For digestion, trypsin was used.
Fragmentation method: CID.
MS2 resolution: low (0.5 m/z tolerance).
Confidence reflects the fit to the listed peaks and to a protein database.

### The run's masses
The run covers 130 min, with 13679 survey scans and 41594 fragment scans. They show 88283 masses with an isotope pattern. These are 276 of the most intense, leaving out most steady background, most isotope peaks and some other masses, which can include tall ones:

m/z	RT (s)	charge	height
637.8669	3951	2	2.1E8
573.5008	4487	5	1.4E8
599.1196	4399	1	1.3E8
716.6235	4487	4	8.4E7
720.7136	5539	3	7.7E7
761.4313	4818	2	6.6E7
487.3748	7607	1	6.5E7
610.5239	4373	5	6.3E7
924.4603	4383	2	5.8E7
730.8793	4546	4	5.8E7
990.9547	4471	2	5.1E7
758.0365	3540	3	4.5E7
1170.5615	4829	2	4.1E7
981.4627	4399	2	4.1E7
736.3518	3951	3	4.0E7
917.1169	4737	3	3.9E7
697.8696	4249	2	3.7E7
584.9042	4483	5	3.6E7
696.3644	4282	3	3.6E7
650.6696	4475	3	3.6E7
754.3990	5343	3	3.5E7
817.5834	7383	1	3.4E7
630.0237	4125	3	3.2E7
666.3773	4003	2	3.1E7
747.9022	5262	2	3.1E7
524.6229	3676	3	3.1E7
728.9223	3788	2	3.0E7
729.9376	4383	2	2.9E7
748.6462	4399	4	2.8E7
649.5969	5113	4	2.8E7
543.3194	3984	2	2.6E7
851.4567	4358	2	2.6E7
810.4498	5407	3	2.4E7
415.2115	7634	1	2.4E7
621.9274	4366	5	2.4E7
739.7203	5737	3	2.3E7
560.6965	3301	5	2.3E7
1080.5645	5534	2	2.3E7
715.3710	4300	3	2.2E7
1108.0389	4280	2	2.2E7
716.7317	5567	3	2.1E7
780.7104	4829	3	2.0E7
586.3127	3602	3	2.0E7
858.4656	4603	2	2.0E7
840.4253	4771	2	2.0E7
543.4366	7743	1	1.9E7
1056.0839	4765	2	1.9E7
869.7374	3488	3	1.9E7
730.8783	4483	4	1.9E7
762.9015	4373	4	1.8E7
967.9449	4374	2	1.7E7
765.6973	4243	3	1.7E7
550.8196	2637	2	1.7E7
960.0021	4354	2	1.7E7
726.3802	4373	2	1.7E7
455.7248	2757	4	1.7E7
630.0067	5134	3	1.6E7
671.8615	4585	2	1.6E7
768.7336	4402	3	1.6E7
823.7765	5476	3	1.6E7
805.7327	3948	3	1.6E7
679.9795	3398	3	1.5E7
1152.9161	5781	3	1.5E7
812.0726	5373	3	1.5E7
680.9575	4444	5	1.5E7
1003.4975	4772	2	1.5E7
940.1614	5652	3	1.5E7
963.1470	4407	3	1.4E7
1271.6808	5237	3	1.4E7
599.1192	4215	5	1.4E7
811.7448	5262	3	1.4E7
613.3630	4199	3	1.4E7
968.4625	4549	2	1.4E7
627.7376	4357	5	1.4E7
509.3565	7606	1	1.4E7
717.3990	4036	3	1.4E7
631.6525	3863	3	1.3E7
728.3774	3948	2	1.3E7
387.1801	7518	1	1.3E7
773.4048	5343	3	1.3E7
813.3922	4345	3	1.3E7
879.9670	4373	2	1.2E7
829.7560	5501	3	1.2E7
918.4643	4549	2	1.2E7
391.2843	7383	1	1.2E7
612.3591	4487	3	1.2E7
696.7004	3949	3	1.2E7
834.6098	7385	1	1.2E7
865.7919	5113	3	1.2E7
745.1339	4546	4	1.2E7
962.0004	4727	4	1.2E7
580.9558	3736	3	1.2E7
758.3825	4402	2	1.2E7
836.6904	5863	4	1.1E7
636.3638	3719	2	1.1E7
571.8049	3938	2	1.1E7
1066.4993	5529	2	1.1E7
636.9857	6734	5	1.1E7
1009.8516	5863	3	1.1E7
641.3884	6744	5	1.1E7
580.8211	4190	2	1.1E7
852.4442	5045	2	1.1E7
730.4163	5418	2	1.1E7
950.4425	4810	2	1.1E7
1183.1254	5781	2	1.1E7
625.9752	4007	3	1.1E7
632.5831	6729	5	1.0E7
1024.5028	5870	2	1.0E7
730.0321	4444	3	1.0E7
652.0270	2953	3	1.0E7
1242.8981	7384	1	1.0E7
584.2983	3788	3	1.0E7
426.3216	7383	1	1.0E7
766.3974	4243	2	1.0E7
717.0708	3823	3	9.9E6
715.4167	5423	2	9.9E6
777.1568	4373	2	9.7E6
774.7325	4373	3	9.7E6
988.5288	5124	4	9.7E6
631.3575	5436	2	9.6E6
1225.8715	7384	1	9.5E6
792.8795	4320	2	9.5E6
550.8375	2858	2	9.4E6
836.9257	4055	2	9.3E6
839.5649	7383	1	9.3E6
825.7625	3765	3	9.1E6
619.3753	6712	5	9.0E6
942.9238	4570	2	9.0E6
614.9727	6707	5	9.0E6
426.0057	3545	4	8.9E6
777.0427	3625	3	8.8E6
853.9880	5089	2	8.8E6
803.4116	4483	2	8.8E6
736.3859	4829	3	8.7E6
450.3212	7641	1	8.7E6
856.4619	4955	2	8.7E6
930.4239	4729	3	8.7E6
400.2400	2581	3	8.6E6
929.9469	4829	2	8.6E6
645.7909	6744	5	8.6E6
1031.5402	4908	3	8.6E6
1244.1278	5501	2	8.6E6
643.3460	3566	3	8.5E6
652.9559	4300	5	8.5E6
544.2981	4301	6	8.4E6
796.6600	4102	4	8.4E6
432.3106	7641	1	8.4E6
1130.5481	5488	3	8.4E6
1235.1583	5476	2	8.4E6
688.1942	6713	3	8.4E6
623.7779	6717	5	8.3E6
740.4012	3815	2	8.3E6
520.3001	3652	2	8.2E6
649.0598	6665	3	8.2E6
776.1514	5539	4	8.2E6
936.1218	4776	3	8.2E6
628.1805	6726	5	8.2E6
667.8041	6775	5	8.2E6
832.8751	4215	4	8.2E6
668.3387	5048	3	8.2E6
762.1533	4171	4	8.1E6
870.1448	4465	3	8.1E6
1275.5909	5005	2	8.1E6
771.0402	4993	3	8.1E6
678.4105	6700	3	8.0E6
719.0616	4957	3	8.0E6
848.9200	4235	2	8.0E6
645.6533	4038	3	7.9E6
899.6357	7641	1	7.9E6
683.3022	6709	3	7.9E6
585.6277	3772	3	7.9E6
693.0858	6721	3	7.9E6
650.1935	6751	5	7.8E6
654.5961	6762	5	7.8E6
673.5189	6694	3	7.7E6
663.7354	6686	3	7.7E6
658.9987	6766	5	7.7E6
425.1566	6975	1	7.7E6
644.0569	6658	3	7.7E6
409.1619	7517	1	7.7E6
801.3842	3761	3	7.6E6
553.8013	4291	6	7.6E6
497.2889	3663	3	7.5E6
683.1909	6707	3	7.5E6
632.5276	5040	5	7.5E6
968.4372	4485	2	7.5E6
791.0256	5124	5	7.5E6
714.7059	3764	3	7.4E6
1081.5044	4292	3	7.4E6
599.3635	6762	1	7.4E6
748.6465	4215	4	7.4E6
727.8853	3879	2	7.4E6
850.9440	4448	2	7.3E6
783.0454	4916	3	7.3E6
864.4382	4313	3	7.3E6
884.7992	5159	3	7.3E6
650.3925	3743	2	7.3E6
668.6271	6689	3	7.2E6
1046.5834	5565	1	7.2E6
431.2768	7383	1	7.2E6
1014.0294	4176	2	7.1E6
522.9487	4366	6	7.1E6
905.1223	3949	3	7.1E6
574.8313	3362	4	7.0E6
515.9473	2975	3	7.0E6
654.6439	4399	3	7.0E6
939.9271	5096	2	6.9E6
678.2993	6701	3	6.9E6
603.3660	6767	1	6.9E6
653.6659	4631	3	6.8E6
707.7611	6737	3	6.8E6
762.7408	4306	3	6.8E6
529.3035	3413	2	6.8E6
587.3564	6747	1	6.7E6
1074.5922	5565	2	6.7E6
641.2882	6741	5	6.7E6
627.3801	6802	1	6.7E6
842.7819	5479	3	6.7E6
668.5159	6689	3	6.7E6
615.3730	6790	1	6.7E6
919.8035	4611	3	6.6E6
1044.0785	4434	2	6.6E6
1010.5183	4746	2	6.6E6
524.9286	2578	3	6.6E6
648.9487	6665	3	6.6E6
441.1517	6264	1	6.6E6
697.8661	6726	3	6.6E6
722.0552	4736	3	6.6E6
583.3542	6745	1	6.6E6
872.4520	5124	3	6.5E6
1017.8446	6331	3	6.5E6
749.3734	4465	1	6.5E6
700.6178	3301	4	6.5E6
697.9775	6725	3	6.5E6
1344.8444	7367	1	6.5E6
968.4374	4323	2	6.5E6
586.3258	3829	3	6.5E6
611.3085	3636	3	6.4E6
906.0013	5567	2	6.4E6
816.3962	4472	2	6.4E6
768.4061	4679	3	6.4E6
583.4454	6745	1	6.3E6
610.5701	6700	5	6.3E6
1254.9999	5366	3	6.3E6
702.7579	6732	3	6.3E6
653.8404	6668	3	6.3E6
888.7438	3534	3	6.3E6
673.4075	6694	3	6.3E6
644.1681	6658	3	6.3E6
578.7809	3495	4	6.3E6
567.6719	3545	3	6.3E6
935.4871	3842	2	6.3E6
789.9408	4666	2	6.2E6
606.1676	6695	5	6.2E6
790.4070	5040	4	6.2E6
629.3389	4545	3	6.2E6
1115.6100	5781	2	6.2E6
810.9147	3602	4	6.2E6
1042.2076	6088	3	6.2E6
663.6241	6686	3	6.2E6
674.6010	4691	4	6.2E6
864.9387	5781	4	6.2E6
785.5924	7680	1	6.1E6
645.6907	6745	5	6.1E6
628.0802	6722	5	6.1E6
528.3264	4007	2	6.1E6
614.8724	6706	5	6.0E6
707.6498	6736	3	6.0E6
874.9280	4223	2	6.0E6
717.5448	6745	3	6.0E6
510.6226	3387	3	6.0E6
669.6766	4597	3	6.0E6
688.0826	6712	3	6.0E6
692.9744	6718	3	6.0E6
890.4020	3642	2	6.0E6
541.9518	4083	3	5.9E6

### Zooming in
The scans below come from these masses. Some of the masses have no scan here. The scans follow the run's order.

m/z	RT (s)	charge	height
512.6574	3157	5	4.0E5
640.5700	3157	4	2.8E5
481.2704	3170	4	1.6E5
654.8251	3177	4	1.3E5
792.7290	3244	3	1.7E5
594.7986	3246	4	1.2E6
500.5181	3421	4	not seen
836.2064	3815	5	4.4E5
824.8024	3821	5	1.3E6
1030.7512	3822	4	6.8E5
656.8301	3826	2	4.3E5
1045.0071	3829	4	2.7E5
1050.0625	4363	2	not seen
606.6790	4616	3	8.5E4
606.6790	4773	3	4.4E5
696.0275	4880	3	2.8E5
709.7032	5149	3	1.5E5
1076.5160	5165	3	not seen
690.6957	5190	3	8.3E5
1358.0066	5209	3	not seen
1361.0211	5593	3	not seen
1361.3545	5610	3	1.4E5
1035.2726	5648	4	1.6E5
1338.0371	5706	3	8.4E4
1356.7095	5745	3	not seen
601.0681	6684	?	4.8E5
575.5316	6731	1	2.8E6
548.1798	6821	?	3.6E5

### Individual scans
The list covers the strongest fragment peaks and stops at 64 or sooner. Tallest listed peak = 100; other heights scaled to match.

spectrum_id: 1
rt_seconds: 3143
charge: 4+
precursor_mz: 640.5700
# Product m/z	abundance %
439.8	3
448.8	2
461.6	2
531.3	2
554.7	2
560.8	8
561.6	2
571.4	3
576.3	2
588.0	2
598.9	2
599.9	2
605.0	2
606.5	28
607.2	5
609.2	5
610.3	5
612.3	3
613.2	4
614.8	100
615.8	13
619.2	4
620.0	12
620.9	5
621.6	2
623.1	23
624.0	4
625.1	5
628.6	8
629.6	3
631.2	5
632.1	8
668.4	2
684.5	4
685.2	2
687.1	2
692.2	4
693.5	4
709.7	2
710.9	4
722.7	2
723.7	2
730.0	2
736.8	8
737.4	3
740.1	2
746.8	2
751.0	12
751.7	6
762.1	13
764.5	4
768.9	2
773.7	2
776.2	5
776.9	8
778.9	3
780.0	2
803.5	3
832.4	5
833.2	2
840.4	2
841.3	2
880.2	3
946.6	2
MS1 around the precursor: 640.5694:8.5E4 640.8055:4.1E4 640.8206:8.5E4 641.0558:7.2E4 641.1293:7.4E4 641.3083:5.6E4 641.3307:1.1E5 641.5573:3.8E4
Interpretation: ISGHLDQEPSLHYADLDHSVLGR - highly likely
Peak identities: 751.0: b7+ | 880.2: b8+ +E | 762.1: y20-H2O+++ | 614.8: y11-NH3++ or y11-H2O++ | 623.1: b6+ or y11++

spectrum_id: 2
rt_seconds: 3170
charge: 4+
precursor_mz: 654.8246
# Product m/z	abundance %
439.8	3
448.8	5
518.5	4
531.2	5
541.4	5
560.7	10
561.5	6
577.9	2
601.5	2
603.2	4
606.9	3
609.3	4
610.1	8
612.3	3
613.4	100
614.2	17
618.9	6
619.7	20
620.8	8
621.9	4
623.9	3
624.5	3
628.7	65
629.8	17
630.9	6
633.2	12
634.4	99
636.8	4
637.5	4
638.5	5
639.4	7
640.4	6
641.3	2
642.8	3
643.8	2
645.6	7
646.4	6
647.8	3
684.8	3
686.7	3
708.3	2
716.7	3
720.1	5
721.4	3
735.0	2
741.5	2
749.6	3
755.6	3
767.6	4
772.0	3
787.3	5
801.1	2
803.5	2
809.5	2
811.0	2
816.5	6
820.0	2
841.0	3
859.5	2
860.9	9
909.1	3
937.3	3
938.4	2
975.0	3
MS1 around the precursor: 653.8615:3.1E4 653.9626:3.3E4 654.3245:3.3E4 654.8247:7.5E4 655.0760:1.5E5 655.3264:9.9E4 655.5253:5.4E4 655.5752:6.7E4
Interpretation: (+57.02)-ISGHLDQEPSLHYADLDHSVLGR - less likely; else ISGH(+57.02)LDQEPSLHYADLDHSVLGR - less likely; else ISGHLDQEPSLH(+57.02)YADLDHSVLGR - less likely
Peak identities (first sequence): 531.2: y5+ | 560.7: y15+++ | 937.3: b8+ | 860.9: b15++

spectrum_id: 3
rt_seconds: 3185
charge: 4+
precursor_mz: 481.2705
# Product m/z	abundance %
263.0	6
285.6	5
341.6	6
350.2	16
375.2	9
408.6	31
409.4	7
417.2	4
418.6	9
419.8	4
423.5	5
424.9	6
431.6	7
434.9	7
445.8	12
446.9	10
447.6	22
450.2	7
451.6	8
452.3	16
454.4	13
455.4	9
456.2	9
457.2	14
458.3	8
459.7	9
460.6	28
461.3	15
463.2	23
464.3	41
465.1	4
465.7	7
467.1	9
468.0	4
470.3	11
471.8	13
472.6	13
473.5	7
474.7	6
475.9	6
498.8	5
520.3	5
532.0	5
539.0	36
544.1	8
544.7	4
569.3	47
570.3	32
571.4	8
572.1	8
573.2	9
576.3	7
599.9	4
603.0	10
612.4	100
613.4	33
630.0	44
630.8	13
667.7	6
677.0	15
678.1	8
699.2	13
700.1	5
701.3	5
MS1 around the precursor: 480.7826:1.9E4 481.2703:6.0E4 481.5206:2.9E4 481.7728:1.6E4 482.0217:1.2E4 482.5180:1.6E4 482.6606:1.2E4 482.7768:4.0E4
Interpretation: (+57.02)-RENLEFIDVHVKLPR - about even; else RE(+57.02)NLEFIDVHVKLPR - less likely
Peak identities (first sequence): 612.4: y5+ | 424.9: y7++ +VH | 539.0: y9++ +ID | 408.6: y10+++ +F | 677.0: y11++ +E | 457.2: b3+ +(+57.02)-REN | 699.2: b5+ +LE | 350.2: b5++ | 613.4: y5+ M+1 | 700.1: b5+ M+1

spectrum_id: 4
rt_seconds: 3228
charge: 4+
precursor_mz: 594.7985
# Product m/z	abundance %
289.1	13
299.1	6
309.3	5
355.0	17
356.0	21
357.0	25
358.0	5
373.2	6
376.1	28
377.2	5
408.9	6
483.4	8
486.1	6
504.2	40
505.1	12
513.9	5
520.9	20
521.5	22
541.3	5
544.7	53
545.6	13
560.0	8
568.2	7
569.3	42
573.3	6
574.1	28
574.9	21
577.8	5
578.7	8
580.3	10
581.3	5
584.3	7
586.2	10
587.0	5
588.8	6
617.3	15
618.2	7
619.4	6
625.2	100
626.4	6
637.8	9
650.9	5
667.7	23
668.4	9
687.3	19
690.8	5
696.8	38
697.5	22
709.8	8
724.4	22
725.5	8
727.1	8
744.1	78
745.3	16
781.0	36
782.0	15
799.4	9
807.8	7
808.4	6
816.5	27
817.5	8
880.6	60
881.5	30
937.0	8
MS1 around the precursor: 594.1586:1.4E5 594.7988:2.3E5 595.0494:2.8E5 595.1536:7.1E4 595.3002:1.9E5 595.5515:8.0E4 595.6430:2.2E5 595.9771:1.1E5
Interpretation: RDEAEKTPVGGC(+57.02)FLAQLQSGGR - highly likely
Peak identities: 289.1: y3+ +GGR | 376.1: y4+ +S | 504.2: y5+ +Q | 617.3: y6+ +L | 513.9: b9++ | 650.9: b12++ +GGC(+57.02) | 724.4: b13++ +F | 781.0: b14++ +L | 816.5: b15++ +A | 544.7: b15+++ | 880.6: b16++ +Q | 937.0: b17++ +L | 625.2: b17+++ | 696.8: b19+++ +QS | 486.1: y5-H2O+ | 377.2: y4+ M+1 | 505.1: y5+ M+1 | 618.2: y6+ M+1

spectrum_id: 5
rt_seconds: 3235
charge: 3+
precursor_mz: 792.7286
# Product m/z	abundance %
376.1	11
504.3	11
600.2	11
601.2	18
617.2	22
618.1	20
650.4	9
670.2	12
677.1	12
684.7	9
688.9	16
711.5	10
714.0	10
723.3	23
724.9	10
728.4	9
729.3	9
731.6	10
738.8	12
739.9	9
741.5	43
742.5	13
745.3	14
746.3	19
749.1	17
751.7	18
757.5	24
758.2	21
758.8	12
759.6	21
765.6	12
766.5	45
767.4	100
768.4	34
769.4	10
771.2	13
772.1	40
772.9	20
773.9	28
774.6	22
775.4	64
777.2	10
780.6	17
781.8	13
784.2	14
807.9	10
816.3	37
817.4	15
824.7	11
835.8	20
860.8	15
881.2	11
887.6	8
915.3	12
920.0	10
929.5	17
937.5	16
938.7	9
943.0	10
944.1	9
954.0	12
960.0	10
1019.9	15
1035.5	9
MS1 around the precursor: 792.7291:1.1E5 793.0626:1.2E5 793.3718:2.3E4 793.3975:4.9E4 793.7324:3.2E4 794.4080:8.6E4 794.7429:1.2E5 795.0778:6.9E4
Same neutral mass as scan 4, at another charge and at about the same time. The peaks in common include scan 4's y4+, y5+ and y6+.
Interpretation: RDEAEKTPVGGC(+57.02)FLAQLQSGGR - highly likely
Peak identities: 376.1: y4+ | 504.3: y5+ +Q | 617.2: y6+ +L | 745.3: y7+ +Q | 929.5: y9+ +LA | 773.9: y15++ | 824.7: y16++ +T | 601.2: b5+ | 729.3: b6+ +K | 816.3: y8+ or b15++

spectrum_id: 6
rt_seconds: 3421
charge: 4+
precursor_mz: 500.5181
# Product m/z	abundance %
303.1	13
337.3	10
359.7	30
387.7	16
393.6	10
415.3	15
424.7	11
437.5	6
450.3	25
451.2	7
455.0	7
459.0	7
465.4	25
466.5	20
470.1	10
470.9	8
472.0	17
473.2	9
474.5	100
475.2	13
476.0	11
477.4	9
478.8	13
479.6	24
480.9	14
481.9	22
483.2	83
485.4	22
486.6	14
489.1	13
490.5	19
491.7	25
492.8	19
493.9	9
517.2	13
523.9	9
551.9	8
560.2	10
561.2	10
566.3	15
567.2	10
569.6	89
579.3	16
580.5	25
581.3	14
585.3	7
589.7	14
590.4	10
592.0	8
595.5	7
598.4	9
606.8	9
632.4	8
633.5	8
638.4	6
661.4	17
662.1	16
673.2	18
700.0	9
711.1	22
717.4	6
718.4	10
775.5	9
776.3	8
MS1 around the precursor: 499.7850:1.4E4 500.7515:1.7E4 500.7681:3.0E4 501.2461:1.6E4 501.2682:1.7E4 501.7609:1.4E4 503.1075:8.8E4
Interpretation: (+57.02)-RFQPVHDLTIGVEFGAR - more likely than not
Peak identities: 303.1: y3+ +GAR | 450.3: y4+ +F | 579.3: y5+ +E | 424.7: y8++ +IGV | 489.1: b3+ +(+57.02)-RFQ | 711.1: b12++ | 474.5: b12+++ | 775.5: b13++ +E | 717.4: y7-H2O+ | 661.4: b11++ or y6-NH3+ | 451.2: y4+ M+1

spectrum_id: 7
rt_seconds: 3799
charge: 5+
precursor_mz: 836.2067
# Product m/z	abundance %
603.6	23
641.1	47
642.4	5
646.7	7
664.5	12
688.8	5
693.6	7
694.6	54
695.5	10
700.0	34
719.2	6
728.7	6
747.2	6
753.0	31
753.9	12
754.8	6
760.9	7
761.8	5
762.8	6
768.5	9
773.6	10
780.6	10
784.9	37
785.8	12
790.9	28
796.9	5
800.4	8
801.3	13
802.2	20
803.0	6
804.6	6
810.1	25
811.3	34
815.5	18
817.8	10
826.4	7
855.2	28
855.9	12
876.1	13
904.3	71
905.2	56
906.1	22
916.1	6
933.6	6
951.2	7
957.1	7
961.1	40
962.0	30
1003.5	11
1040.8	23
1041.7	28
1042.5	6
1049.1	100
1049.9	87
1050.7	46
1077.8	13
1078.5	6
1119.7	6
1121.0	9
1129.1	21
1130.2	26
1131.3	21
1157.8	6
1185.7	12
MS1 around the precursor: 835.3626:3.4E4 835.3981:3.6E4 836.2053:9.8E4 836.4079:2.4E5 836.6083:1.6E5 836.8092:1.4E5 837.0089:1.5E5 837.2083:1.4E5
Interpretation: RPPDAGGC(+57.02)LH(+57.02)ADTDMGVLC(+57.02)PTGC(+57.02)TLQQTLLNQERPIK - less likely; else (+57.02)-RPPDAGGC(+57.02)LHADTDMGVLC(+57.02)PTGC(+57.02)TLQQTLLNQERPIK - less likely; else RPPDAGGC(+57.02)LHAD(+57.02)TDMGVLC(+57.02)PTGC(+57.02)TLQQTLLNQERPIK - less likely; else RPPDAGGC(+57.02)LHADTD(+57.02)MGVLC(+57.02)PTGC(+57.02)TLQQTLLNQERPIK - less likely
Peak identities (first sequence): 642.4: y5+ | 1049.1: y18++ | 700.0: y18+++ | 1129.1: y19++ +C(+57.02) | 753.0: y19+++ | 1185.7: y20++ +L | 811.3: b8+ | 826.4: b15++ | 961.1: b18++ +GVL | 641.1: b18+++ | 694.6: b19+++ +C(+57.02) | 790.9: y20+++ or y13++ | 904.3: b25+++ or b17++

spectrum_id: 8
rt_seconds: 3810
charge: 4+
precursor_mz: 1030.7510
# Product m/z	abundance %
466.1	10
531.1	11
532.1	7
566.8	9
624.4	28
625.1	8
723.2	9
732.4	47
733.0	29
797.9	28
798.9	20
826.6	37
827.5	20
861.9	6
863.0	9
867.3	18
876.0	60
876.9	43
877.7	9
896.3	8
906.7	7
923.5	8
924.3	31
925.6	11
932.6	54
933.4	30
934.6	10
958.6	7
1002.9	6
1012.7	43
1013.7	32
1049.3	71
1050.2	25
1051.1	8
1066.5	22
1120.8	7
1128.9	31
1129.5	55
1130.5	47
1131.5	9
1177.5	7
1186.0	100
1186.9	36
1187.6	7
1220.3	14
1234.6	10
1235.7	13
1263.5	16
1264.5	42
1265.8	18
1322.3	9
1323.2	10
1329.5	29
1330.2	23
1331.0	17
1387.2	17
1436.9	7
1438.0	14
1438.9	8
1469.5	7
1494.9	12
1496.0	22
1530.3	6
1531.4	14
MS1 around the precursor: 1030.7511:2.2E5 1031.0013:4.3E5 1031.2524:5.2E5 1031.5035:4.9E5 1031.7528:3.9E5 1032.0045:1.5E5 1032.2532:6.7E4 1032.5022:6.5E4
Interpretation: RPPDAGGC(+57.02)LHADTDMGVLC(+57.02)PTGC(+57.02)TLQQTLLNQERPIK - highly likely
Peak identities: 1049.3: y18++ | 1129.5: y19++ +C(+57.02) | 1186.0: y20++ +L | 1263.5: y22++ +GV | 1329.5: y23++ +M | 958.6: y25+++ +TD | 1494.9: y26++ +D | 1530.3: y27++ +A | 1066.5: y28+++ +H | 1322.3: y36+++ | 466.1: b4+ | 924.3: b9+ | 566.8: b11++ +HA | 732.4: b14++ +DTD | 797.9: b15++ +M | 826.6: b16++ +G | 876.0: b17++ +V | 932.6: b18++ +L | 1012.7: b19++ +C(+57.02) | 1220.3: b23++ | 923.5: b18-H2O++ | 624.4: b12++ or y5-H2O+

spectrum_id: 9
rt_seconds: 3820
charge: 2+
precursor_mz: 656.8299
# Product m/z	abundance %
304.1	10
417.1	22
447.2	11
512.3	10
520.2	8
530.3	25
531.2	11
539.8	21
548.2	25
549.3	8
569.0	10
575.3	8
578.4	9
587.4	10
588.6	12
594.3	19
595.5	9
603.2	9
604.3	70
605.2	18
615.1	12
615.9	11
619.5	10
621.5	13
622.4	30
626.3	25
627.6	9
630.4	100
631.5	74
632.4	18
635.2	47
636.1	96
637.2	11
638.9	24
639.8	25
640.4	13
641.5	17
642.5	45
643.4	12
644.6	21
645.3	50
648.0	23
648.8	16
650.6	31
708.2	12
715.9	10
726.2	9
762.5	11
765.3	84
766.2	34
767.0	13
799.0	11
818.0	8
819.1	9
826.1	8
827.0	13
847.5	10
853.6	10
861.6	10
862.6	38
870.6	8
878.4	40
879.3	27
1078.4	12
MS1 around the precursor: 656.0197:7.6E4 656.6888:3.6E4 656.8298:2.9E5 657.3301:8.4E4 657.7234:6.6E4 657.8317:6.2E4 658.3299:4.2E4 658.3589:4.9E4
Interpretation: SFSILGNFQDGK - almost certain
Peak identities: 447.2: y4+ | 594.3: y5+ +F | 708.2: y6+ +N | 765.3: y7+ +G | 878.4: y8+ +L | 1078.4: y10+ +SI | 539.8: y10++ | 548.2: b5+ | 304.1: b3-H2O+ | 417.1: b4-H2O+ | 530.3: b5-H2O+ | 587.4: b6-H2O+ | 520.2: a5+ | 648.0: precursor-H2O++ | 531.2: b5-H2O+ M+1 | 549.3: b5+ M+1 | 766.2: y7+ M+1 | 879.3: y8+ M+1

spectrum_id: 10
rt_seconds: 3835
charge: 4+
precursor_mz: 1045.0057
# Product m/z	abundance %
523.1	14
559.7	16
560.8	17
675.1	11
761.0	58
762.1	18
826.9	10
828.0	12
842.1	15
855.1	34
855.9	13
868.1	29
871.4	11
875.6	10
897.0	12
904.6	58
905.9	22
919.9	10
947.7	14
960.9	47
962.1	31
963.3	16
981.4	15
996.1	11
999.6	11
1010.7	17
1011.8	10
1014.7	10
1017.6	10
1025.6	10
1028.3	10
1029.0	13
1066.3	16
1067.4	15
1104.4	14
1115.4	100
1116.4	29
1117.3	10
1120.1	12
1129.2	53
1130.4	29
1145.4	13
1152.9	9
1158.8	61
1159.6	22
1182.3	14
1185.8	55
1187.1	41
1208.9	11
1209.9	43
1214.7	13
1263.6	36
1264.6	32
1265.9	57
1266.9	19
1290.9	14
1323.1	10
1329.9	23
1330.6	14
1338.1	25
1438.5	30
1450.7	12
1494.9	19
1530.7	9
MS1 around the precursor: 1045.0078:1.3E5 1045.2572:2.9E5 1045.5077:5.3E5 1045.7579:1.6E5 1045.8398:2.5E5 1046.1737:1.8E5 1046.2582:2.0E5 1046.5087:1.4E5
Interpretation: (+57.02)-RPPDAGGC(+57.02)LHADTDMGVLC(+57.02)PTGC(+57.02)TLQQTLLNQERPIK - less likely; else RPPD(+57.02)AGGC(+57.02)LHADTDMGVLC(+57.02)PTGC(+57.02)TLQQTLLNQERPIK - less likely
Peak identities (first sequence): 1129.2: y19++ | 1185.8: y20++ +L | 1263.6: y22++ +GV | 1494.9: y26++ | 1530.7: y27++ +A | 1066.3: y28+++ +H | 523.1: b4+ | 981.4: b9+ | 559.7: b10++ +H | 761.0: b14++ | 855.1: b16++ +MG | 904.6: b17++ +V | 960.9: b18++ +L

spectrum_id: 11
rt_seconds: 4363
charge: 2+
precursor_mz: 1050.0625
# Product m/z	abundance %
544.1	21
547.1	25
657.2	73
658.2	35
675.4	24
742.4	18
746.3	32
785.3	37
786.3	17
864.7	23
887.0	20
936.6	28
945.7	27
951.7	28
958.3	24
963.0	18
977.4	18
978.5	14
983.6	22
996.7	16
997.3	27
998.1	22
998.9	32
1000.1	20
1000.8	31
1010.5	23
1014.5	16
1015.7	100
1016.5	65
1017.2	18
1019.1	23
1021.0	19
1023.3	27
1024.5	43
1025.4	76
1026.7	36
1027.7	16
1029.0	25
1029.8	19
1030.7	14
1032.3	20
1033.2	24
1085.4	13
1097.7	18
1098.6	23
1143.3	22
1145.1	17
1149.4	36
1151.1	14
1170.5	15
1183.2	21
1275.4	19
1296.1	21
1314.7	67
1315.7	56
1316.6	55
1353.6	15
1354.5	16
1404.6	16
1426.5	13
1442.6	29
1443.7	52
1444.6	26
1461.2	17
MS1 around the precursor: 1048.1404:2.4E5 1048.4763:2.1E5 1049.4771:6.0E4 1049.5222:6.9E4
Interpretation: (+57.02)-VAMANIQPQMLVAGATSIAR - about even
Peak identities: 547.1: y5+ | 675.4: y7+ +GA | 746.3: y8+ +A | 1314.7: y13+ | 1442.6: y14+ +Q | 936.6: y18++ | 544.1: b5+ | 657.2: b6+ +I | 785.3: b7+ +Q | 1010.5: b9+ +PQ | 1353.6: b12+ +MLV | 658.2: b6+ M+1 | 786.3: b7+ M+1 | 1315.7: y13+ M+1 | 1354.5: b12+ M+1

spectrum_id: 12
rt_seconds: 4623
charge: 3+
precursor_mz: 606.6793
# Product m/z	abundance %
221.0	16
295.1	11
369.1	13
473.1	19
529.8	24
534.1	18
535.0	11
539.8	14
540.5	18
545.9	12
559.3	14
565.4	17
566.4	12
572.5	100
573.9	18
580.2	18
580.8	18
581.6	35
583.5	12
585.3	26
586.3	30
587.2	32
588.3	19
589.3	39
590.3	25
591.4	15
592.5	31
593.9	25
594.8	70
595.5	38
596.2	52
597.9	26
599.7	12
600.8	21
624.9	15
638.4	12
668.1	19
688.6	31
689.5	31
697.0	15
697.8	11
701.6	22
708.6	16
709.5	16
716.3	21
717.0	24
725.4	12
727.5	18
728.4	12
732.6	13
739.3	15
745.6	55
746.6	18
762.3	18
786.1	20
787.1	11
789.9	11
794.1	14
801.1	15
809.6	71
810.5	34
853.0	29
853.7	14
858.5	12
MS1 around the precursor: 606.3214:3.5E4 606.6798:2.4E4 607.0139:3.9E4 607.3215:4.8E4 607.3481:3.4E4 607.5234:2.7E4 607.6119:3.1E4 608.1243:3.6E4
Interpretation: LSQLTSLLSSIED(+57.02)KVK - less likely; else LSQLTSLLSSIEDK(+57.02)VK - less likely; else LSQLTSLLSSIE(+57.02)DKVK - less likely
Peak identities (first sequence): 594.8: y10++ | 638.4: y11++ +S | 688.6: y12++ +T | 745.6: y13++ +L | 809.6: y14++ +Q | 853.0: y15++ +S | 572.5: b11++ | 858.5: y7-NH3+ | 600.8: precursor-H2O+++

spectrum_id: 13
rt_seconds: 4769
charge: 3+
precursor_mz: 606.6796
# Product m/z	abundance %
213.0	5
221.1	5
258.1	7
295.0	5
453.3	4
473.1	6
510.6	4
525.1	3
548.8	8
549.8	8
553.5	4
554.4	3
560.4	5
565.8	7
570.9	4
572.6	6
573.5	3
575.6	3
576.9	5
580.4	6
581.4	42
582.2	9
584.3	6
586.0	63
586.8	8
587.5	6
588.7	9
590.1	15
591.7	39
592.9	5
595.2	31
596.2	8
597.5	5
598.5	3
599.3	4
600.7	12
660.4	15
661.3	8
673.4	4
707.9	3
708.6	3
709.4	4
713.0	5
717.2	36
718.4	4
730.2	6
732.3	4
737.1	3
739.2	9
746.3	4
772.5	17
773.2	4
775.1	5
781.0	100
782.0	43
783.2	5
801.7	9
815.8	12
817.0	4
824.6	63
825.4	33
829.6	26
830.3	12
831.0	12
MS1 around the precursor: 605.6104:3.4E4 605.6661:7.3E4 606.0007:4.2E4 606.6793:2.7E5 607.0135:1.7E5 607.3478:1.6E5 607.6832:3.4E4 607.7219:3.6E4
Interpretation: (+57.02)-LSQLTSLLSSIEDKVK - less likely
Peak identities: 453.3: y8++ | 660.4: y12++ | 717.2: y13++ +L | 781.0: y14++ +Q | 824.6: y15++ +S | 258.1: b2+ +(+57.02)-LS | 591.7: b11-H2O++

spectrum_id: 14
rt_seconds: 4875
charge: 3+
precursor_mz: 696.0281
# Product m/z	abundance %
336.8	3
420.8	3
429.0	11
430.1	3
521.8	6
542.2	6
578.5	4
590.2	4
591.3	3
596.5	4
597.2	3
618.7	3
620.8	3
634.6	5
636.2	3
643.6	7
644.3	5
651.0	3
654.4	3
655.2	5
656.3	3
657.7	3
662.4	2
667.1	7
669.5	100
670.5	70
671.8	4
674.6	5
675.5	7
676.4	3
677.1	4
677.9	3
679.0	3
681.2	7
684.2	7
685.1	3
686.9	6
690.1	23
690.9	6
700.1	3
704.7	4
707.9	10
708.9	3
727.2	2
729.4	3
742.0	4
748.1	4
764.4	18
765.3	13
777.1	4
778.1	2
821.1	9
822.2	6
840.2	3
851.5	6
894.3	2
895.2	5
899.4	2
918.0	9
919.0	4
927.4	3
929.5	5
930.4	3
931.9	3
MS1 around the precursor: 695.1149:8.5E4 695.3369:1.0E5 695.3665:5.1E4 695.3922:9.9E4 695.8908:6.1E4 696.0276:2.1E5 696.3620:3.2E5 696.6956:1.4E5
Interpretation: QGLM(+15.99)LLQMLSDLHVQESK - almost certain
Peak identities: 590.2: y5+ | 707.9: y12++ | 764.4: y13++ +L | 821.1: y14++ +L | 429.0: b4-NH3+ | 918.0: b16-H2O++ | 690.1: precursor-H2O+++ | 430.1: b4-NH3+ M+1

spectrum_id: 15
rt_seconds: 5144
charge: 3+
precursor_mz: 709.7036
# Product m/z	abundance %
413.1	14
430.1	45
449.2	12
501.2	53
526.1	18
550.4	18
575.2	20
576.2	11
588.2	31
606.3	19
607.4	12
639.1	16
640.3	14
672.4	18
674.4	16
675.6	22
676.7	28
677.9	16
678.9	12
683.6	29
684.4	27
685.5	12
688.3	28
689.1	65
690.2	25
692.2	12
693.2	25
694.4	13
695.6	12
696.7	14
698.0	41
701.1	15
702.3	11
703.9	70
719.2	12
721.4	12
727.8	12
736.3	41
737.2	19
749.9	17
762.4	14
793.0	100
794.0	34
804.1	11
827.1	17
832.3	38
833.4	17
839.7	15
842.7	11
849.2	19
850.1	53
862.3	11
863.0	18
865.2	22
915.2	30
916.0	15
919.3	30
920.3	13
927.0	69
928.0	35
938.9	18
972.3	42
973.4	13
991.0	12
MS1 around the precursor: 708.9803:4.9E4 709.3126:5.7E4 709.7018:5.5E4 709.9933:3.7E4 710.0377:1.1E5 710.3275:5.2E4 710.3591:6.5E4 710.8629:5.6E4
Interpretation: QGLMLLQMLSDLH(+57.02)VQESK - less likely; else QGLMLLQM(+57.02)LSDLHVQESK - less likely
Peak identities (first sequence): 550.4: y9++ | 736.3: y12++ +QML | 793.0: y13++ +L | 915.2: y15++ +ML | 430.1: b4+ | 672.4: y11++ or b12++ | 991.0: b17++ or y17-H2O++ | 703.9: precursor-H2O+++

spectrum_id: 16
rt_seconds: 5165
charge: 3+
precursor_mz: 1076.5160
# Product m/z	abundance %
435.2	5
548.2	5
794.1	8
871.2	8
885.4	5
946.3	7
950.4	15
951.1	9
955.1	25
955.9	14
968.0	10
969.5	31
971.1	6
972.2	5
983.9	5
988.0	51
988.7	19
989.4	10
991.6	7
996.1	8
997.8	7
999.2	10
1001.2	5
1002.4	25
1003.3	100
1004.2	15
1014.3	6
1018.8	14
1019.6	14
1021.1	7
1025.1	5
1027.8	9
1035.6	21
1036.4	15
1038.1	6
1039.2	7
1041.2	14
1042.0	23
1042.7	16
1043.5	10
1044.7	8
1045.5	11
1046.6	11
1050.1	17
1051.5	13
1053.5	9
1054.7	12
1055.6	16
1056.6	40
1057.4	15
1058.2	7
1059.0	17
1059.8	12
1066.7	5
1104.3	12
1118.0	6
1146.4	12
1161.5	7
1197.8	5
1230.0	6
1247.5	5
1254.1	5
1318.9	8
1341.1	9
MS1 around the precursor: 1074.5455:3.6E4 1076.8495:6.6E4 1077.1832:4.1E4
Interpretation: (+42.01)-MFGGLSSWLGLKPPEGAAAEGEEPPSRDGDK - highly likely
Peak identities: 955.1: y19++ | 1104.3: y22++ +GLK | 1341.1: y26++ | 951.1: y28+++ +GL | 435.2: b4+ | 548.2: b5+ +L | 1050.1: b21++ | 1003.3: b9-H2O+ | 1041.2: b21-H2O++ | 1004.2: b9-H2O+ M+1

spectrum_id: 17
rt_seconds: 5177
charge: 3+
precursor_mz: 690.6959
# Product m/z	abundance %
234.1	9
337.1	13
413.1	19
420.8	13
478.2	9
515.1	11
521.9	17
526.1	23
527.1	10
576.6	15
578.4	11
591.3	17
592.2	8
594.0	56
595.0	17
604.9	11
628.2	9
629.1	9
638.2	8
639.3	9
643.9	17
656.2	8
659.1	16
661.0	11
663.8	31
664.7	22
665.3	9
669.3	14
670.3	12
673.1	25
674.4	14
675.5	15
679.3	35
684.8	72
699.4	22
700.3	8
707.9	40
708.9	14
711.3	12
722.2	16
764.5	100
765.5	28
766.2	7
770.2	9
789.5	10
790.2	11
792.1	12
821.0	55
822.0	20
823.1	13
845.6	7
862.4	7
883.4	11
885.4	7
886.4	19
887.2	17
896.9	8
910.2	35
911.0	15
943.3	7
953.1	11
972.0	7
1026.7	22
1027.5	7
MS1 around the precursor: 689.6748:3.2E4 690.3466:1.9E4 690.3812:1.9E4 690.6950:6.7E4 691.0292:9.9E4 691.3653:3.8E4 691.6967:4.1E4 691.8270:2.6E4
Against scan 14, this peptide measures about 16.00 Da lighter. Shared peaks include that scan's y12++, y13++ and y14++.
Interpretation: QGLMLLQMLSDLHVQESK - almost certain
Peak identities: 234.1: y2+ +SK | 420.8: y7++ | 521.9: y9++ +SD | 578.4: y10++ +L | 643.9: y11++ +M | 707.9: y12++ +Q | 764.5: y13++ +L | 821.0: y14++ +L | 886.4: y15++ +M | 943.3: y16++ +L | 656.2: b6+ | 515.1: b9++ +QML | 413.1: b4-NH3+ | 638.2: b6-H2O+ | 639.3: b6-NH3+ | 845.6: b15-H2O++ | 910.2: b16-H2O++ | 684.8: precursor-H2O+++

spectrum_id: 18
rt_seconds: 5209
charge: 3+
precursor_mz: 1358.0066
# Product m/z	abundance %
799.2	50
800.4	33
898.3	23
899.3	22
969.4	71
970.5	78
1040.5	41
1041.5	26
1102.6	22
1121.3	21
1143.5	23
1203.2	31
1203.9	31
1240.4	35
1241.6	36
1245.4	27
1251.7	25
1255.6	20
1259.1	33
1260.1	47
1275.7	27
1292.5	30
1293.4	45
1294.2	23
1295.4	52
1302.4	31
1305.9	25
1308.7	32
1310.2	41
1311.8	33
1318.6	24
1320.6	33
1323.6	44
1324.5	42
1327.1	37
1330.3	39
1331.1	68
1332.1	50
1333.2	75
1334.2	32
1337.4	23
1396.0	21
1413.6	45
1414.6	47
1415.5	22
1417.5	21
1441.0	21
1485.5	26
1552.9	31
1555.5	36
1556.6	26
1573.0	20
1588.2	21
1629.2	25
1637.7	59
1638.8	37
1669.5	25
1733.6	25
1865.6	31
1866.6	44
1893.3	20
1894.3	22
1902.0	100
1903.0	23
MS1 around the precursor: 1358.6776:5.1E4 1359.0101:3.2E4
Interpretation: DKAPGQLEC(+57.02)ETAIAALNSC(+47.98)LRDLDQASLAAVSQQLAPR - less likely
Peak identities: 799.2: y7+ | 898.3: y8+ +V | 969.4: y9+ +A | 1040.5: y10+ +A | 1240.4: y12+ +SL | 1311.8: y13+ +A | 1259.1: y23++ | 1330.3: y25++ +AA | 1413.6: b13+ | 1555.5: b15+ +AA | 1203.2: b22++ | 1260.1: b23++ +L | 1588.2: b30++ | 1637.7: b31++ +V | 1865.6: b35++ | 800.4: y7+ M+1 | 1041.5: y10+ M+1 | 1414.6: b13+ M+1 | 1556.6: b15+ M+1

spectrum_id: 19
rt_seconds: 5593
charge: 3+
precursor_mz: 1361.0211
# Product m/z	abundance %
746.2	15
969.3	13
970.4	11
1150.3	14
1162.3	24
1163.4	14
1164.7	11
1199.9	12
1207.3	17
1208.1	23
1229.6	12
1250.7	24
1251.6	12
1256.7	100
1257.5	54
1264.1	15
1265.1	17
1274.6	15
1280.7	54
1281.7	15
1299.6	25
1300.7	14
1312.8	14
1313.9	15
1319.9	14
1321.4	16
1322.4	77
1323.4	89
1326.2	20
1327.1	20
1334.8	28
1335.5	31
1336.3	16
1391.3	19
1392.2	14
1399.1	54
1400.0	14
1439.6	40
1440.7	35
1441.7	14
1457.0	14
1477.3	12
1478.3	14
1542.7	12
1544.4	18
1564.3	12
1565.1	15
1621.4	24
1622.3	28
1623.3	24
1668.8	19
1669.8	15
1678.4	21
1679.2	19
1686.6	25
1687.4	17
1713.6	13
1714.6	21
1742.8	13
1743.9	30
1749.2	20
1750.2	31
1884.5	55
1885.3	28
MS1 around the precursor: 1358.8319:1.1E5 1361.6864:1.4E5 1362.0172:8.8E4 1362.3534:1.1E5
Interpretation: DKAPGQLEC(+57.02)ETAIAALNSC(+57.02)LRDLDQASLAAVSQQLAPR - highly likely
Peak identities: 1439.6: y14+ | 1207.3: y22++ | 1299.6: y24++ +AL | 1334.8: y25++ +A | 1391.3: y26++ +I | 1477.3: y28++ +TA | 1622.3: y30++ +C(+57.02)E | 1686.6: y31++ +E | 1742.8: y32++ +L | 1256.7: y35+++ +PGQ | 1229.6: b11+ | 1668.8: b16+ | 1749.2: b33++ | 1312.8: b24-H2O++ | 1150.3: y21++ or b21++ | 1264.1: b23++ or y23++ | 1440.7: y14+ M+1 | 1669.8: b16+ M+1

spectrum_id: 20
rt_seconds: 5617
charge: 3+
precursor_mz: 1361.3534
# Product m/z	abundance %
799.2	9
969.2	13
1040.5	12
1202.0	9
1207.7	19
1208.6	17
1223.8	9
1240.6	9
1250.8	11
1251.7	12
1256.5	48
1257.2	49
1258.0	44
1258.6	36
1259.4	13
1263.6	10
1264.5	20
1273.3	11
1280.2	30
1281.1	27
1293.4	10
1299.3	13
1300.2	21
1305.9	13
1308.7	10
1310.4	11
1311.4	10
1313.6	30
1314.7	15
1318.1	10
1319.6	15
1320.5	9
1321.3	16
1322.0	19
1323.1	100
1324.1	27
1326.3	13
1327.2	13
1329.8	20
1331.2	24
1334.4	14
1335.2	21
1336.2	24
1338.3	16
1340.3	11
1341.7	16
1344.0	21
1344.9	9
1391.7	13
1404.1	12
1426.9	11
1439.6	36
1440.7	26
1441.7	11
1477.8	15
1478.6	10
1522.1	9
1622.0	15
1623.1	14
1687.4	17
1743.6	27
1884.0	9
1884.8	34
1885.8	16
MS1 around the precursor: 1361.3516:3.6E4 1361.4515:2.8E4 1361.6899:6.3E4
Interpretation: DKAPGQLEC(+57.02)ETAIAALNSC(+57.02)LRDLDQ(+0.98)ASLAAVSQQLAPR - less likely; else DKAPGQLEC(+57.02)ETAIAALNSC(+57.02)LRDLDQASLAAVSQQLAPR via the M+1 peak - less likely; else DKAPGQLEC(+57.02)ETAIAALN(+0.98)SC(+57.02)LRDLDQASLAAVSQQLAPR - less likely
Peak identities (first sequence): 1040.5: y10+ | 1240.6: y12+ +SL | 1335.2: y25++ | 1391.7: y26++ +I | 1477.8: y28++ +TA | 1743.6: y32++ | 1884.8: y35++ +PGQ | 1323.1: y37+++ +KA | 1322.0: b24++ | 1522.1: b28++ | 1223.8: y12-NH3+ | 1207.7: b22++ or y22++ | 1264.5: y23++ or b23++

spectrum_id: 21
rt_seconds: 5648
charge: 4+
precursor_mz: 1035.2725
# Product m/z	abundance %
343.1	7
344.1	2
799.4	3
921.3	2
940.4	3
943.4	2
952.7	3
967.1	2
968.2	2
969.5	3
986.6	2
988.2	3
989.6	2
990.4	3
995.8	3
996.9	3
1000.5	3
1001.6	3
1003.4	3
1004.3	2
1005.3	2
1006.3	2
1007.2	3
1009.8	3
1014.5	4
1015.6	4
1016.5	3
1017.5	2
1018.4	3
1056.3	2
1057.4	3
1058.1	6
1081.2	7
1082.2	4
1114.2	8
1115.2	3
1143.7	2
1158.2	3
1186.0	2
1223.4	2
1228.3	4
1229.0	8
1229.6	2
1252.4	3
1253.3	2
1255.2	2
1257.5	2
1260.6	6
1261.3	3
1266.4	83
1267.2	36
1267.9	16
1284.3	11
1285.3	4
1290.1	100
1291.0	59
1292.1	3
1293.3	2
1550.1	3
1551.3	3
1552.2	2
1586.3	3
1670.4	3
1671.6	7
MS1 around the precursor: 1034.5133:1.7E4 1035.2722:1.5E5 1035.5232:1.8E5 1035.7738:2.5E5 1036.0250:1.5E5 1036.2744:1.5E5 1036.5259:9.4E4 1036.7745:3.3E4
Interpretation: not identified

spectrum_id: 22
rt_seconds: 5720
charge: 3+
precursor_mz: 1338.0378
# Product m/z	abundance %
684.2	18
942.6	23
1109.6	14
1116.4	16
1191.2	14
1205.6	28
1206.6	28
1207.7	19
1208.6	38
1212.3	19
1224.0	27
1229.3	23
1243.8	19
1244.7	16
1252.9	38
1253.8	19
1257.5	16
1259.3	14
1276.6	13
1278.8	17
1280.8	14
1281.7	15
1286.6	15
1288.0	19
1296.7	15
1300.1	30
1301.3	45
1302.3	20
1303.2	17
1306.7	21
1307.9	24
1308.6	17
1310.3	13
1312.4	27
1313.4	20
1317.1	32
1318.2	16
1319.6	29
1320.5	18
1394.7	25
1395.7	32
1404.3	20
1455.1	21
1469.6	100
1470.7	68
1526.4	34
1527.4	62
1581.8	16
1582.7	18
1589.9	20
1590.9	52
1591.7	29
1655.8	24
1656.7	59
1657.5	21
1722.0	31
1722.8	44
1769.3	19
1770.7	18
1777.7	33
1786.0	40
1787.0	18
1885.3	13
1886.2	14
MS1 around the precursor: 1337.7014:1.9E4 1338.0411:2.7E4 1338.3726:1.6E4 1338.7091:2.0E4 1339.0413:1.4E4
Interpretation: QLTVQMMQNPQILAALQERLDGLVDTPTGYIESLPK via the M+1 peak - about even; else QLTVQMMQNPQILAALQ(+0.98)ERLDGLVDTPTGYIESLPK - less likely
Peak identities (first sequence): 1205.6: y11+ | 1589.9: y15+ | 1116.4: y20++ | 1208.6: y22++ +AL | 1243.8: y23++ +A | 1300.1: y24++ +L | 1469.6: y27++ +PQI | 1526.4: y28++ +N | 1655.8: y30++ +MQ | 1224.0: y33+++ +VQM | 1885.3: y34++ +T | 1257.5: y34+++ | 1296.7: b23++ | 1394.7: b12-H2O+ or b25-H2O++

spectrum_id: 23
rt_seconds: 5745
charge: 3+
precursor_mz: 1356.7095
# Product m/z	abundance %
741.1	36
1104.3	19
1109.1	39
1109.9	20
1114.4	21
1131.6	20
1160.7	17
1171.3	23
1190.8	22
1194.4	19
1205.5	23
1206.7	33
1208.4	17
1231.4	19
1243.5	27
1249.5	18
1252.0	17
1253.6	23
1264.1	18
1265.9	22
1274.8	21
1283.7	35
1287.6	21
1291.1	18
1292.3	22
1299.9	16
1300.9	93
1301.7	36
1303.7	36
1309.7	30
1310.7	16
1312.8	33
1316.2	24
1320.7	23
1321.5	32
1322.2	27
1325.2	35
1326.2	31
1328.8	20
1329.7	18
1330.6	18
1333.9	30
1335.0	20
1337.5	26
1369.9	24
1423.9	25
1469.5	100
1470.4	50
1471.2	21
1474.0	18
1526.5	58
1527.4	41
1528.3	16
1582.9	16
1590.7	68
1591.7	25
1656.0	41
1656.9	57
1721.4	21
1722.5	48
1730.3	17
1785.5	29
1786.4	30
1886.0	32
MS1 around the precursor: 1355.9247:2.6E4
Interpretation: (+57.02)-QLTVQMMQNPQILAALQERLDGLVDTPTGYIESLPK - less likely
Peak identities: 1205.5: y11+ | 1320.7: y12+ +D | 1208.4: y22++ | 1243.5: y23++ +A | 1469.5: y27++ | 1526.5: y28++ +N | 1590.7: y29++ +Q | 1656.0: y30++ +M | 1721.4: y31++ +M | 1785.5: y32++ +Q | 1190.8: y32+++ | 1886.0: y34++ +TV | 1131.6: b9+ | 1582.9: b13+ | 1325.2: b23++ | 1231.4: b21-H2O++ | 1316.2: b23-H2O++ | 1474.0: b26-H2O++ | 1104.3: y10+ or y30+++

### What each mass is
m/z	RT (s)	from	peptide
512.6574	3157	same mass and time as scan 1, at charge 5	ISGHLDQEPSLHYADLDHSVLGR
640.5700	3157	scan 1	ISGHLDQEPSLHYADLDHSVLGR
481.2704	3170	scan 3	(+57.02)-RENLEFIDVHVKLPR (uncertain)
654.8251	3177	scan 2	(+57.02)-ISGHLDQEPSLHYADLDHSVLGR (only a guess)
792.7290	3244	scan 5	RDEAEKTPVGGC(+57.02)FLAQLQSGGR
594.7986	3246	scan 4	RDEAEKTPVGGC(+57.02)FLAQLQSGGR
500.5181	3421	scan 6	(+57.02)-RFQPVHDLTIGVEFGAR (uncertain)
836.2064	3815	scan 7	RPPDAGGC(+57.02)LH(+57.02)ADTDMGVLC(+57.02)PTGC(+57.02)TLQQTLLNQERPIK (only a guess)
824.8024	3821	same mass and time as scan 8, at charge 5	RPPDAGGC(+57.02)LHADTDMGVLC(+57.02)PTGC(+57.02)TLQQTLLNQERPIK
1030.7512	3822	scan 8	RPPDAGGC(+57.02)LHADTDMGVLC(+57.02)PTGC(+57.02)TLQQTLLNQERPIK
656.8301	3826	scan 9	SFSILGNFQDGK
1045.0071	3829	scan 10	(+57.02)-RPPDAGGC(+57.02)LHADTDMGVLC(+57.02)PTGC(+57.02)TLQQTLLNQERPIK (only a guess)
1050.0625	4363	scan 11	(+57.02)-VAMANIQPQMLVAGATSIAR (only a guess)
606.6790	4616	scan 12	LSQLTSLLSSIED(+57.02)KVK (only a guess)
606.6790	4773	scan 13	(+57.02)-LSQLTSLLSSIEDKVK (only a guess)
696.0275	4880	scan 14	QGLM(+15.99)LLQMLSDLHVQESK
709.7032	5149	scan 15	QGLMLLQMLSDLH(+57.02)VQESK (only a guess)
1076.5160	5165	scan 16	(+42.01)-MFGGLSSWLGLKPPEGAAAEGEEPPSRDGDK
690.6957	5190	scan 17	QGLMLLQMLSDLHVQESK
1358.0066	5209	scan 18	DKAPGQLEC(+57.02)ETAIAALNSC(+47.98)LRDLDQASLAAVSQQLAPR (only a guess)
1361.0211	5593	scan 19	DKAPGQLEC(+57.02)ETAIAALNSC(+57.02)LRDLDQASLAAVSQQLAPR
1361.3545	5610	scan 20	DKAPGQLEC(+57.02)ETAIAALNSC(+57.02)LRDLDQ(+0.98)ASLAAVSQQLAPR (only a guess)
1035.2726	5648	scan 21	not assigned
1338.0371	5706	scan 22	QLTVQMMQNPQILAALQERLDGLVDTPTGYIESLPK via the M+1 peak (modification uncertain)
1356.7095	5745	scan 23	(+57.02)-QLTVQMMQNPQILAALQERLDGLVDTPTGYIESLPK (only a guess)
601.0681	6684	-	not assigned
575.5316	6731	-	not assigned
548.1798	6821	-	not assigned